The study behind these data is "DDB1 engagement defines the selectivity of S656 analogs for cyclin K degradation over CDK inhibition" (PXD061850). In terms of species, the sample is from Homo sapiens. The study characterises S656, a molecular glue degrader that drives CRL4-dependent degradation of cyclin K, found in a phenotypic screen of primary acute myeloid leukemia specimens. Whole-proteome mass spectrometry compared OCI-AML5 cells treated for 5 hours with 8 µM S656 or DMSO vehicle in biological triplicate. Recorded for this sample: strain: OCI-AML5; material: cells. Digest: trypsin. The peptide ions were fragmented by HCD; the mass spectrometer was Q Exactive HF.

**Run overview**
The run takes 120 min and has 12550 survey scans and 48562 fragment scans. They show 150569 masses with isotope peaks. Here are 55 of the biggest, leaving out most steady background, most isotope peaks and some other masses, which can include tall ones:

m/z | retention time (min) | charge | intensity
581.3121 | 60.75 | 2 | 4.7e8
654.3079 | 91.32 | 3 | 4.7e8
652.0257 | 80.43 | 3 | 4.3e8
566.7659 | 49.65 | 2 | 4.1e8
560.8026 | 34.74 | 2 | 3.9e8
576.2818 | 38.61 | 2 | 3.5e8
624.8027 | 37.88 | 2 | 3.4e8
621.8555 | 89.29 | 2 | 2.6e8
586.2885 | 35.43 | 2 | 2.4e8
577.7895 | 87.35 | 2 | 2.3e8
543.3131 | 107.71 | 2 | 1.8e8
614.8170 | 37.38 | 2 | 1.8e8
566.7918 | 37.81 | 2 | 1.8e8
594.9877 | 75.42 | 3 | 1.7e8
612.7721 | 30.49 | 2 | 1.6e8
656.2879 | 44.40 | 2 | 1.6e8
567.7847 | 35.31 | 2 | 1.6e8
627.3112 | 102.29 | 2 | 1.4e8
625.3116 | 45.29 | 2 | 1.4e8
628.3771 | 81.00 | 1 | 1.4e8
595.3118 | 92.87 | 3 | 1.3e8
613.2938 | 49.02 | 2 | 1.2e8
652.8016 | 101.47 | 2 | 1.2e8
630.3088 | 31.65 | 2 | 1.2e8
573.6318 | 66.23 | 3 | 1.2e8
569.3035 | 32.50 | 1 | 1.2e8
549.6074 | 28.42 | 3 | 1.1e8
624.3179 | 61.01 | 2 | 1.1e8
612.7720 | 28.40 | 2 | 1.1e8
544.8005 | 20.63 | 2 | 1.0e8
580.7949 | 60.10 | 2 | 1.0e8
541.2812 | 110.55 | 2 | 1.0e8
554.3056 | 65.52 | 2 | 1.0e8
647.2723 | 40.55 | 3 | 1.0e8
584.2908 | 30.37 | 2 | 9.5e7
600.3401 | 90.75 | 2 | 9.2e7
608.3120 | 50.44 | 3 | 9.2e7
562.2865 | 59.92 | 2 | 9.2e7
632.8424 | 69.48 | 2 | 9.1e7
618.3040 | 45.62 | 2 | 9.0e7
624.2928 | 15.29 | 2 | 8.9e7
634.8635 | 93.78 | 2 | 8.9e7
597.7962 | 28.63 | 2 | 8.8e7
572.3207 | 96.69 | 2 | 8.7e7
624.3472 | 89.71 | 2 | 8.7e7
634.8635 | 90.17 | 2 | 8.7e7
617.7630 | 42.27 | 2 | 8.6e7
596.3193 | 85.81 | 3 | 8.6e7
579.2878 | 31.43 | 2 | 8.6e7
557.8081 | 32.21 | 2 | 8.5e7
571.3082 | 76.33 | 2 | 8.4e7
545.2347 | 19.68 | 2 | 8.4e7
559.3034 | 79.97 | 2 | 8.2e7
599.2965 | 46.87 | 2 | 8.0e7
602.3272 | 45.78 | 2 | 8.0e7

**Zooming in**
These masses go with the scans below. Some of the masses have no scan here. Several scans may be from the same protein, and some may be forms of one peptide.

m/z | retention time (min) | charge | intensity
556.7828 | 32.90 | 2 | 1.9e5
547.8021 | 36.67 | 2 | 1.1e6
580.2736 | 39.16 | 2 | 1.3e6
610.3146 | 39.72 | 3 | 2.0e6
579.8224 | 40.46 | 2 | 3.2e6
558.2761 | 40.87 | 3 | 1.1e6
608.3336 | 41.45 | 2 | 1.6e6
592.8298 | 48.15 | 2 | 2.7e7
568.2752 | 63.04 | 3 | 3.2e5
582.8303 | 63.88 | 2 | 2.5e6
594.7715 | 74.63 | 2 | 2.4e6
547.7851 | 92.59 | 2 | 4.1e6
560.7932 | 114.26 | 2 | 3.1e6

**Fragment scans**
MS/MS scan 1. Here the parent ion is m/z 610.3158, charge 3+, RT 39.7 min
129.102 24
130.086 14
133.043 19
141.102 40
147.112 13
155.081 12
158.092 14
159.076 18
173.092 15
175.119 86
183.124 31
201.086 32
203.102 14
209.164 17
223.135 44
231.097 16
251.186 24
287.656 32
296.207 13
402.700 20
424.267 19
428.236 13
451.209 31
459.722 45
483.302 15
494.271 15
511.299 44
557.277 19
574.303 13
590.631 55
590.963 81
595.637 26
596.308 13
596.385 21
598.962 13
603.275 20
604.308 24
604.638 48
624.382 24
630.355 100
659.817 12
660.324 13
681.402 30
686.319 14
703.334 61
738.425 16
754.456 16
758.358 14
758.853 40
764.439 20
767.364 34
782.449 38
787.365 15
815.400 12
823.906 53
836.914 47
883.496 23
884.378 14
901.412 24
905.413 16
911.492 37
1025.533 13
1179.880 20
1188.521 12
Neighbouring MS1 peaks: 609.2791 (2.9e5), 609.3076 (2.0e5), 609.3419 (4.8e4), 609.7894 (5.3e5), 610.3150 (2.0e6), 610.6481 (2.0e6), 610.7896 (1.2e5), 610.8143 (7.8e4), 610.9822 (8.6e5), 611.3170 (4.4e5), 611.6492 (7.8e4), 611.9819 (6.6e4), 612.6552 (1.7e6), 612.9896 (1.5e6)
Assignments: 175.12 y_1 +R, 223.14 y_3^2+ +NR, 574.30 y_4 +E, 287.66 y_4^2+, 402.70 y_6^2+ +TE, 459.72 y_7^2+ +N, 603.28 y_10^2+ +GTE, 659.82 y_11^2+ +I, 703.33 y_12^2+ +S, 767.36 y_13^2+ +Q, 823.91 y_14^2+ +L, 183.12 b_1 +[+26.0157]-R, 296.21 b_2 +L, 424.27 b_3 +Q, 511.30 b_4 +S, 624.38 b_5 +I, 681.40 b_6 +G, 782.45 b_7 +T, 911.49 b_8 +E, 1025.53 b_9 +N, 158.09 y_1-NH3, 428.24 y_3-NH3, 557.28 y_4-NH3, 686.32 y_5-NH3, 787.37 y_6-NH3, 901.41 y_7-NH3, 451.21 y_7-NH3^2+, 1188.52 y_10-NH3, 758.36 y_13-H2O^2+, 758.85 y_13-NH3^2+, 815.40 y_14-NH3^2+, 494.27 b_4-NH3, 764.44 b_7-H2O, 483.30 a_4, 596.39 a_5, 754.46 a_7, 883.50 a_8, 604.31 precursor-H2O^3+, 604.64 precursor-NH3^3+, 159.08 internal GT, 203.10 internal TE-CO, 231.10 internal TE, 660.32 y_11^2+ M+1
ID: [+26.0157]-RLQSIGTENTEENRR, 80% or something else, 20%
Protein: Fructose-bisphosphate aldolase A (ALDOA, P04075), if the peptide is right

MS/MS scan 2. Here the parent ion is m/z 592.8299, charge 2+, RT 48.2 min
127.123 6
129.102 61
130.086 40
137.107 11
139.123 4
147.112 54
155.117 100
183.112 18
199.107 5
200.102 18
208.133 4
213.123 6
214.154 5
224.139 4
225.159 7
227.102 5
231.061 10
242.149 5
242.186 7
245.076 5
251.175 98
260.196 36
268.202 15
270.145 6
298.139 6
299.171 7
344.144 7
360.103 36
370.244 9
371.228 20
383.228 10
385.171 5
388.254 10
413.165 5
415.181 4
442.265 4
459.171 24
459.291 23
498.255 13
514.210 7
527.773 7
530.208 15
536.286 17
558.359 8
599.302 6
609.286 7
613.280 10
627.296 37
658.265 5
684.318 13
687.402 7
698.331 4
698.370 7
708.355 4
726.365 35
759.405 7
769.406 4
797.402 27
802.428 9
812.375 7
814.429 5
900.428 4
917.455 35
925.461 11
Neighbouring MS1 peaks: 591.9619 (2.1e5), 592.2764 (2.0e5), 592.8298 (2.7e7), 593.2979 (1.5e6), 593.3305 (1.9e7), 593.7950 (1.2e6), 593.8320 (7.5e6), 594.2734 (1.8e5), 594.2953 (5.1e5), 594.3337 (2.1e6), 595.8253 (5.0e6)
Assignments: 147.11 y_1 +K, 260.20 y_2 +L, 388.25 y_3 +Q, 459.29 y_4 +A, 558.36 y_5 +V, 687.40 y_6 +E, 802.43 y_7 +D, 917.46 y_8 +D, 268.20 b_2 +[+26.0157]-LK, 383.23 b_3 +D, 498.26 b_4 +D, 627.30 b_5 +E, 726.37 b_6 +V, 797.40 b_7 +A, 925.46 b_8 +Q, 129.10 y_1-H2O, 130.09 y_1-NH3, 242.19 y_2-H2O, 370.24 y_3-H2O, 371.23 y_3-NH3, 442.27 y_4-NH3, 900.43 y_8-NH3, 251.18 b_2-NH3, 609.29 b_5-H2O, 708.36 b_6-H2O, 599.30 a_5, 698.37 a_6, 769.41 a_7, 200.10 internal AQ, 214.15 internal QL-CO, 231.06 internal DD, 242.15 internal QL, 245.08 internal DE, 299.17 internal VAQ, 344.14 internal DEV, 360.10 internal DDE, 415.18 internal DEVA, 459.17 internal DDEV
ID: [+26.0157]-LKDDEVAQLK, 90%
Protein: L-lactate dehydrogenase B chain (LDHB, P07195)

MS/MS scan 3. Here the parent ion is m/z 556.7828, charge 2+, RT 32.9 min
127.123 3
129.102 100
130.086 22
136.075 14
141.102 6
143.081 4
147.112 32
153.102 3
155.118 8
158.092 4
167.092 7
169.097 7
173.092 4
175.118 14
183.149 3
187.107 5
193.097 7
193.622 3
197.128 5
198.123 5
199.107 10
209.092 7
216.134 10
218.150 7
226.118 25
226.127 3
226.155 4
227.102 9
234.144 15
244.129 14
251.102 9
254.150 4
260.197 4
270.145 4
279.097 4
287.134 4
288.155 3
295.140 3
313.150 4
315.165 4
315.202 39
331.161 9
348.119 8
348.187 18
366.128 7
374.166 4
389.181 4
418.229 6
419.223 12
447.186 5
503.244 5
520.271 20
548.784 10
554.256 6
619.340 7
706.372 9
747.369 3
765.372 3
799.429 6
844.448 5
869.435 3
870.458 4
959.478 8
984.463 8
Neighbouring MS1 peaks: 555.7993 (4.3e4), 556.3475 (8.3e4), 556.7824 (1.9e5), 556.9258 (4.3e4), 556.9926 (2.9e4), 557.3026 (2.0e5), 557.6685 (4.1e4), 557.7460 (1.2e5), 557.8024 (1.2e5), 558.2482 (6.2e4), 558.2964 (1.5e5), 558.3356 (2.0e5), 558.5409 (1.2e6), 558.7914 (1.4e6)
Assignments: 147.11 y_1 +K, 234.14 y_2 +S, 348.19 y_3 +N, 419.22 y_4 +A, 520.27 y_5 +T, 619.34 y_6 +V, 706.37 y_7 +S, 869.44 y_8 +Y, 984.46 y_9 +D, 244.13 b_2 +KD, 765.37 b_7, 129.10 y_1-H2O, 130.09 y_1-NH3, 331.16 y_3-NH3, 503.24 y_5-NH3, 226.12 b_2-H2O, 227.10 b_2-NH3, 389.18 b_3-H2O, 747.37 b_7-H2O, 216.13 a_2, 270.15 internal SVT-H2O, 287.13 internal TAN, 288.16 internal SVT, 348.12 internal DYS-H2O, 366.13 internal DYS, 374.17 internal TANS, 136.08 immonium Y
ID: KDYSVTANSK, 99%
Protein: L-lactate dehydrogenase B chain (LDHB, P07195)

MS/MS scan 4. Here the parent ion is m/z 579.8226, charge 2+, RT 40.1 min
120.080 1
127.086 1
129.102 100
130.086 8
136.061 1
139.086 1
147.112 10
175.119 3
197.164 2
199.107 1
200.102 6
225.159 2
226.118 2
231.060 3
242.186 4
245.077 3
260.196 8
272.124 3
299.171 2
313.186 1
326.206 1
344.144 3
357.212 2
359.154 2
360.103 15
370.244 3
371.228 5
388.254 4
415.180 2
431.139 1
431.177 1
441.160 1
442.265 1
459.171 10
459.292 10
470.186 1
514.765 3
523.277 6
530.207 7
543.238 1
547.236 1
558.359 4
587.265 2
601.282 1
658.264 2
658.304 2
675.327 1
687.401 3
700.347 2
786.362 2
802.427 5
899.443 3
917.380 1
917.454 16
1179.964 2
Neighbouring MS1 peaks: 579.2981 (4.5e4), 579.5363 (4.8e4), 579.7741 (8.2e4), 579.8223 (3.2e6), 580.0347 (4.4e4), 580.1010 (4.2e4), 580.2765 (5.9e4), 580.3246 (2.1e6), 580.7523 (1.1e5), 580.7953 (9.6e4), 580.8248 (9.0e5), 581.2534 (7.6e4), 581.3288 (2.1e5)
Compared with scan 2, this peptide measures about 26.01 Da lighter. The peaks in common include scan 2's y_1, y_2, y_3, y_4, y_5, y_6, y_7 and y_8. Shifted by that mass: that scan's b_2 to 242.19, b_3 to 357.21, b_5 to 601.28, b_6 to 700.35, b_8 to 899.44.
Assignments: 147.11 y_1 +K, 260.20 y_2 +L, 388.25 y_3 +Q, 459.29 y_4 +A, 558.36 y_5 +V, 687.40 y_6 +E, 802.43 y_7 +D, 917.45 y_8 +D, 523.28 y_9^2+ +K, 242.19 b_2 +LK, 357.21 b_3 +D, 601.28 b_5 +DE, 700.35 b_6 +V, 899.44 b_8 +AQ, 129.10 y_1-H2O, 130.09 y_1-NH3, 370.24 y_3-H2O, 371.23 y_3-NH3, 442.27 y_4-NH3, 514.77 y_9-NH3^2+, 225.16 b_2-NH3, 299.17 internal VAQ, 313.19 internal AQL, 344.14 internal DEV, 359.15 internal KDD, 360.10 internal DDE, 415.18 internal DEVA, 459.17 internal DDEV
ID: LKDDEVAQLK, 99%
Protein: L-lactate dehydrogenase B chain (LDHB, P07195)

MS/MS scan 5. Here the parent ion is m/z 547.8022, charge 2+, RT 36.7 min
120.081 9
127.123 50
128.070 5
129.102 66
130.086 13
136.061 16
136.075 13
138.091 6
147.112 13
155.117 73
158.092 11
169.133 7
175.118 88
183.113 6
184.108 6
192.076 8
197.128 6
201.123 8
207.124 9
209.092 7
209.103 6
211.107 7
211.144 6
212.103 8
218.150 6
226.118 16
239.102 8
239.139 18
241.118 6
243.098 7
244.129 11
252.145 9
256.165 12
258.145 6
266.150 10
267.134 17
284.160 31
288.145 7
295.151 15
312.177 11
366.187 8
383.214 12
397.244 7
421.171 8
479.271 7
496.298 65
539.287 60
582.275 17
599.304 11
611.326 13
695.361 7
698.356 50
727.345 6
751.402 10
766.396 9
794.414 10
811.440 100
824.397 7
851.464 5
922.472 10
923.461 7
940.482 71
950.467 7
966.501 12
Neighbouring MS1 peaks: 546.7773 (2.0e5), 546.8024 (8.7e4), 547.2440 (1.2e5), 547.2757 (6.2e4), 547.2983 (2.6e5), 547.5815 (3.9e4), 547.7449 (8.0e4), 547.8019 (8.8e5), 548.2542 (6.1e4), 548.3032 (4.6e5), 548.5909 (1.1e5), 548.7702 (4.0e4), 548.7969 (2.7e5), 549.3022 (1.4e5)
Assignments: 175.12 y_1 +R, 312.18 y_2 +H, 383.21 y_3 +A, 496.30 y_4 +I, 611.33 y_5 +D, 698.36 y_6 +S, 811.44 y_7 +L, 940.48 y_8 +E, 155.12 b_1 +[+26.0157]-K, 284.16 b_2 +E, 397.24 b_3 +L, 599.30 b_5 +SD, 158.09 y_1-NH3, 295.15 y_2-NH3, 366.19 y_3-NH3, 479.27 y_4-NH3, 794.41 y_7-NH3, 922.47 y_8-H2O, 923.46 y_8-NH3, 266.15 b_2-H2O, 267.13 b_2-NH3, 582.28 b_5-NH3, 695.36 b_6-NH3, 766.40 b_7-NH3, 127.12 a_1, 256.17 a_2, 539.29 precursor-NH3^2+, 183.11 internal LS-H2O, 201.12 internal LS, 209.10 internal AH
ID: [+26.0157]-KELSDIAHR, 90%
Protein: Fructose-bisphosphate aldolase A (ALDOA, P04075)

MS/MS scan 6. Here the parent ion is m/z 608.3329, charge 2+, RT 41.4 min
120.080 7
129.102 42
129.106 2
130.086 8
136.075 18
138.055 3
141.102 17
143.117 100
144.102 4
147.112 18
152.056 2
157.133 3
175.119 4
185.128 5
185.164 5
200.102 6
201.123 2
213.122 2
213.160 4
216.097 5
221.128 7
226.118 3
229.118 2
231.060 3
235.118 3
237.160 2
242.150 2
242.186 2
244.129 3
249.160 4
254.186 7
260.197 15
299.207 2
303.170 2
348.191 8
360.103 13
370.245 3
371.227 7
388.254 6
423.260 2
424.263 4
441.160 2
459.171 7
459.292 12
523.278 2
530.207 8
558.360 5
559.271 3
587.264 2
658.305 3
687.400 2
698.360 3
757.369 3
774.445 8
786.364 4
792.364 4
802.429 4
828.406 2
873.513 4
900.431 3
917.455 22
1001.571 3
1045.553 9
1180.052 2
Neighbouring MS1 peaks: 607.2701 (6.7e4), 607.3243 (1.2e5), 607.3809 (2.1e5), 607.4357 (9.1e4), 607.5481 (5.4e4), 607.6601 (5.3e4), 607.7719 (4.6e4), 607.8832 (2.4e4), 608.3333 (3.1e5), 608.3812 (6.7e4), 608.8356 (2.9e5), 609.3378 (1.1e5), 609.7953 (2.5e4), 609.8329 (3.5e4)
Against scan 4, the neutral mass is about 57.02 Da heavier. The peaks in common include that scan's y_2, y_3, y_4, y_5, y_6, y_7, y_8 and y_9^2+. Shifted by that mass: scan 4's b_2 to 299.21, b_5 to 658.31, b_6 to 757.37.
Assignments: 147.11 y_1 +K, 260.20 y_2 +L, 388.25 y_3 +Q, 459.29 y_4 +A, 558.36 y_5 +V, 687.40 y_6 +E, 802.43 y_7 +D, 917.46 y_8 +D, 1045.55 y_9 +K, 523.28 y_9^2+, 299.21 b_2 +[+57.0215]-LK, 658.31 b_5 +DDE, 757.37 b_6 +V, 828.41 b_7 +A, 129.10 y_1-H2O, 130.09 y_1-NH3, 242.19 y_2-H2O, 370.25 y_3-H2O, 371.23 y_3-NH3, 900.43 y_8-NH3, 143.12 a_1, 200.10 internal AQ, 201.12 internal EV-CO, 229.12 internal EV, 231.06 internal DD, 242.15 internal QL, 244.13 internal KD, 360.10 internal DDE, 459.17 internal DDEV
ID: [+57.0215]-LKDDEVAQLK, 90%
Protein: L-lactate dehydrogenase B chain (LDHB, P07195)

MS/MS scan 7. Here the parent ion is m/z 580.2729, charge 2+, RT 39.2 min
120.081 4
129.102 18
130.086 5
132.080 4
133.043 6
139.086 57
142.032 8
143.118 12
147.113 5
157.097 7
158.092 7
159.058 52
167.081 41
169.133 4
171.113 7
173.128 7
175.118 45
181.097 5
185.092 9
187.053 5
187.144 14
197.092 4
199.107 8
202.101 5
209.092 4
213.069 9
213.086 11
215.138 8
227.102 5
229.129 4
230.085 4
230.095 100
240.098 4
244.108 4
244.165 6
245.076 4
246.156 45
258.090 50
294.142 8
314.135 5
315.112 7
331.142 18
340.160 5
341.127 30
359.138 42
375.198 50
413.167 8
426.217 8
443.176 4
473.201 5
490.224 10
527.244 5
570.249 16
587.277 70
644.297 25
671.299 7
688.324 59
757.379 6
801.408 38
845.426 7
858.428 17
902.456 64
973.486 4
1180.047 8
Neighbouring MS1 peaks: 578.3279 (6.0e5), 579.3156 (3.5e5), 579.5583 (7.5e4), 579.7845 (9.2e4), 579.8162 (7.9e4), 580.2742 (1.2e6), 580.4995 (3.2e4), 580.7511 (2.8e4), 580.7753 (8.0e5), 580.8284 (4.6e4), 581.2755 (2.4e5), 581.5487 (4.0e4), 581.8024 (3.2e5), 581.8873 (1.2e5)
Assignments: 175.12 y_1 +R, 246.16 y_2 +A, 375.20 y_3 +E, 490.22 y_4 +D, 587.28 y_5 +P, 294.14 y_5^2+, 688.32 y_6 +T, 801.41 y_7 +I, 902.46 y_8 +T, 973.49 y_9 +A, 187.05 b_1 +[+26.0157]-C[+57.0215], 258.09 b_2 +A, 359.14 b_3 +T, 158.09 y_1-NH3, 229.13 y_2-NH3, 473.20 y_4-NH3, 570.25 y_5-NH3, 671.30 y_6-NH3, 341.13 b_3-H2O, 159.06 a_1, 230.10 a_2, 331.14 a_3, 171.11 internal TP-CO, 181.10 internal TP-H2O, 185.09 internal PD-CO, 187.14 internal TI-CO, 199.11 internal TP, 213.09 internal PD, 215.14 internal TI, 245.08 internal DE, 314.14 internal TPD, 413.17 internal PDEA, 443.18 internal TPDE, 133.04 immonium C(cam)
ID: [+26.0157]-C[+57.0215]ATITPDEAR, 90%
Protein: Isocitrate dehydrogenase [NADP], mitochondrial (IDH2, P48735)

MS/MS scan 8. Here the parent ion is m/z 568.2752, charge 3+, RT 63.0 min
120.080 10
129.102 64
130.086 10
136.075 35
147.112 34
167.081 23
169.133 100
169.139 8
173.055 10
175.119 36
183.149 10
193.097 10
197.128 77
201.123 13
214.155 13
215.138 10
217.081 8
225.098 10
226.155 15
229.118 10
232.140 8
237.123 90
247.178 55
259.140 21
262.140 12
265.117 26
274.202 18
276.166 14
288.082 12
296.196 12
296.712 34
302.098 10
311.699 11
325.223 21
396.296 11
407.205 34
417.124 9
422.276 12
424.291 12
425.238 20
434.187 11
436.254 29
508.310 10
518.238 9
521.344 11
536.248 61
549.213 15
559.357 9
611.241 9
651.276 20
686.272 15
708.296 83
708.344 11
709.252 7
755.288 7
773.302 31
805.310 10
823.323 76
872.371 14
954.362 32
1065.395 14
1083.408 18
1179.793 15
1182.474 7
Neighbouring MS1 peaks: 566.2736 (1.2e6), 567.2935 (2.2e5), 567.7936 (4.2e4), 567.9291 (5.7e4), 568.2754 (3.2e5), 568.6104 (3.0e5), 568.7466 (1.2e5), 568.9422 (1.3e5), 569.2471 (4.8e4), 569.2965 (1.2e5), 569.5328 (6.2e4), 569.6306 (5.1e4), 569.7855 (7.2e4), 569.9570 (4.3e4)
Assignments: 175.12 y_1 +R, 276.17 y_2 +T, 407.21 y_3 +M, 536.25 y_4 +E, 651.28 y_5 +D, 708.30 y_6 +G, 823.32 y_7 +D, 954.36 y_8 +M, 1083.41 y_9 +E, 1182.47 y_10 +V, 197.13 b_2 +[+26.0157]-VA, 325.22 b_3 +K, 422.28 b_4 +P, 521.34 b_5 +V, 259.14 y_2-NH3, 518.24 y_4-H2O, 805.31 y_7-H2O, 1065.40 y_9-H2O, 169.13 a_2, 173.06 internal DG, 201.12 internal VE-CO, 226.16 internal KP, 229.12 internal VE, 288.08 internal DGD, 296.20 internal PVV, 302.10 internal GDE, 417.12 internal DGDE, 424.29 internal KPVV, 425.24 internal PVVE
ID: [+26.0157]-VAKPVVEMDGDEMTR, 90%
Protein: Isocitrate dehydrogenase [NADP], mitochondrial (IDH2, P48735)

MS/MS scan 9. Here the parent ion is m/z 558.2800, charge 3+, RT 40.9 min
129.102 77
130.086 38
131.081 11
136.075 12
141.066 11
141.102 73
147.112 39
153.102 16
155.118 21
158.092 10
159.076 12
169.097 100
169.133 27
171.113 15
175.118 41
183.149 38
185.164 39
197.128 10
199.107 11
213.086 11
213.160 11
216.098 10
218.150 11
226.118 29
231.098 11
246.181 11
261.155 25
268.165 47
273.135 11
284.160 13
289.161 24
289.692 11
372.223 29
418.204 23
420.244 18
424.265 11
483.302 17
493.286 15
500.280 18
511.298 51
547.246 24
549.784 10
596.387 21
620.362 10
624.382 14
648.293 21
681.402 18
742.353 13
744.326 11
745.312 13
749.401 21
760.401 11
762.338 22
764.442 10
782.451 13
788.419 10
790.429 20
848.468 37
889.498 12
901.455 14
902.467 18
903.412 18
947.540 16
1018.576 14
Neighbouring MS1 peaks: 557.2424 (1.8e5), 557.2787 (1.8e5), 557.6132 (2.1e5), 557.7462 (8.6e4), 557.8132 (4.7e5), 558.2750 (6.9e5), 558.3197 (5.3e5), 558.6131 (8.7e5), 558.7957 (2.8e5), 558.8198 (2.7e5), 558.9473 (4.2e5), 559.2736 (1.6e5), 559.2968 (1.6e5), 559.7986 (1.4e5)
Assignments: 175.12 y_1 +R, 289.16 y_2 +N, 418.20 y_3 +E, 547.25 y_4 +E, 648.29 y_5 +T, 762.34 y_6 +N, 424.27 b_3 +[+26.0157]-RLQ, 511.30 b_4 +S, 624.38 b_5 +I, 681.40 b_6 +G, 782.45 b_7 +T, 158.09 y_1-NH3, 744.33 y_6-H2O, 745.31 y_6-NH3, 493.29 b_4-H2O, 764.44 b_7-H2O, 483.30 a_4, 596.39 a_5
ID: [+26.0157]-RLQSIGTENTEENR, 85% or something else, 15%
Protein: Fructose-bisphosphate aldolase A (ALDOA, P04075)

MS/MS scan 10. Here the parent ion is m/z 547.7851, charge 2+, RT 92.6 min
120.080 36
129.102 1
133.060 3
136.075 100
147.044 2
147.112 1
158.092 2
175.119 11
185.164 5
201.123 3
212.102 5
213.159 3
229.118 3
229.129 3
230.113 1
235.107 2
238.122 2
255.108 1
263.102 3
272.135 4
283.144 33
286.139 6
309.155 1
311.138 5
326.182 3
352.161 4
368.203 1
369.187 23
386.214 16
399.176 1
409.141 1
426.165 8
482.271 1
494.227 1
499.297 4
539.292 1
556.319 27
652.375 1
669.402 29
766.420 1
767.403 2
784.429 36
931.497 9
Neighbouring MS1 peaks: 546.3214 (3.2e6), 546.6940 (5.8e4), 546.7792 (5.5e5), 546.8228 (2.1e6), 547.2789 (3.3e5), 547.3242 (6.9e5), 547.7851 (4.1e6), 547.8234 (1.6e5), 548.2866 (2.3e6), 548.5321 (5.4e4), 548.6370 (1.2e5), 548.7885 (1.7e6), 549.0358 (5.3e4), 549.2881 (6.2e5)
Assignments: 175.12 y_1 +R, 386.21 y_3 +PN, 499.30 y_4 +L, 556.32 y_5 +G, 669.40 y_6 +L, 784.43 y_7 +D, 931.50 y_8 +F, 311.14 b_2 +YF, 426.17 b_3 +D, 158.09 y_1-NH3, 272.14 y_2-NH3, 368.20 y_3-H2O, 369.19 y_3-NH3, 482.27 y_4-NH3, 539.29 y_5-NH3, 652.38 y_6-NH3, 766.42 y_7-H2O, 767.40 y_7-NH3, 283.14 a_2, 201.12 internal DL-CO, 212.10 internal PN, 229.12 internal DL, 235.11 internal FD-CO, 263.10 internal FD, 286.14 internal DLG, 120.08 immonium F, 136.08 immonium Y
ID: YFDLGLPNR, 99%
Protein: Isocitrate dehydrogenase [NADP], mitochondrial (IDH2, P48735)

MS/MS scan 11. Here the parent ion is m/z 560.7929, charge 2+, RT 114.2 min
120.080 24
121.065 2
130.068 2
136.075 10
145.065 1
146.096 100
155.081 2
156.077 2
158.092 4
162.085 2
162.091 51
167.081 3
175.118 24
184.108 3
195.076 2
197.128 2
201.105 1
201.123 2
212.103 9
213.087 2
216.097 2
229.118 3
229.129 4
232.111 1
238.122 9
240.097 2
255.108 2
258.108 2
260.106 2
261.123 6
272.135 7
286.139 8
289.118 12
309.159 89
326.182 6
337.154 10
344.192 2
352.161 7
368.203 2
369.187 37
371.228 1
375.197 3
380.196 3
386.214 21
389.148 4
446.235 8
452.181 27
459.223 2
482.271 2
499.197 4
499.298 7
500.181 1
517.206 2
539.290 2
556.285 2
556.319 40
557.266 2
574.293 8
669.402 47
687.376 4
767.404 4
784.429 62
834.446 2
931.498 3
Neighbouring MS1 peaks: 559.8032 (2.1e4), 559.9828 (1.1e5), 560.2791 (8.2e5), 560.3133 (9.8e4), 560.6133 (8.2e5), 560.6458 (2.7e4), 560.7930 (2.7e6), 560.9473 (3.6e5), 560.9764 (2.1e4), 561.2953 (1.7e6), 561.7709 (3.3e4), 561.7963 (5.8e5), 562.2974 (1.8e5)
Compared with scan 10, the neutral mass is about 26.02 Da heavier. Shared peaks include scan 10's y_1, y_3, y_4, y_5, y_6, y_7 and y_8. Shifted by that mass: that scan's b_2 to 337.15, b_3 to 452.18.
Assignments: 175.12 y_1 +R, 386.21 y_3 +PN, 499.30 y_4 +L, 556.32 y_5 +G, 669.40 y_6 +L, 784.43 y_7 +D, 931.50 y_8 +F, 337.15 b_2 +[+26.0157]-YF, 452.18 b_3 +D, 158.09 y_1-NH3, 272.14 y_2-NH3, 368.20 y_3-H2O, 369.19 y_3-NH3, 482.27 y_4-NH3, 539.29 y_5-NH3, 767.40 y_7-NH3, 162.09 a_1, 309.16 a_2, 184.11 internal PN-CO, 201.12 internal DL-CO, 212.10 internal PN, 229.12 internal DL, 286.14 internal DLG, 120.08 immonium F, 136.08 immonium Y
ID: [+26.0157]-YFDLGLPNR, 90%
Protein: Isocitrate dehydrogenase [NADP], mitochondrial (IDH2, P48735)

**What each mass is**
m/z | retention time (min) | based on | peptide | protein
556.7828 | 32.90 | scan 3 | KDYSVTANSK | LDHB
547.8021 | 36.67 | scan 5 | [+26.0157]-KELSDIAHR | ALDOA
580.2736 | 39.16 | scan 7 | [+26.0157]-C[+57.0215]ATITPDEAR | IDH2
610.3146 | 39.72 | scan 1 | [+26.0157]-RLQSIGTENTEENRR (uncertain) | ALDOA, if the peptide is right
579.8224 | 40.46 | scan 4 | LKDDEVAQLK | LDHB
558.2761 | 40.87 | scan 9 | [+26.0157]-RLQSIGTENTEENR | ALDOA
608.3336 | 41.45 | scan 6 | [+57.0215]-LKDDEVAQLK | LDHB
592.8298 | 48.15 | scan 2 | [+26.0157]-LKDDEVAQLK | LDHB
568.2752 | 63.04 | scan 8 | [+26.0157]-VAKPVVEMDGDEMTR | IDH2
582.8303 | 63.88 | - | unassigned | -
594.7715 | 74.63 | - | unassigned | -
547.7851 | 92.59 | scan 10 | YFDLGLPNR | IDH2
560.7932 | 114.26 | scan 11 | [+26.0157]-YFDLGLPNR | IDH2

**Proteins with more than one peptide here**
- Scans 2, 3, 4 and 6: 2 peptides of L-lactate dehydrogenase B chain (LDHB, P07195). These scans cover residues 82-91 and 309-318 of its 334 residues.
- Scans 5 and 9: 2 peptides of Fructose-bisphosphate aldolase A (ALDOA, P04075). These scans cover residues 14-22 and 43-56 of its 364 residues. Scan 1 may belong here too.
- Scans 7, 8, 10 and 11: 3 peptides of Isocitrate dehydrogenase [NADP], mitochondrial (IDH2, P48735). These scans cover residues 46-60, 81-89 and 113-122 of its 452 residues.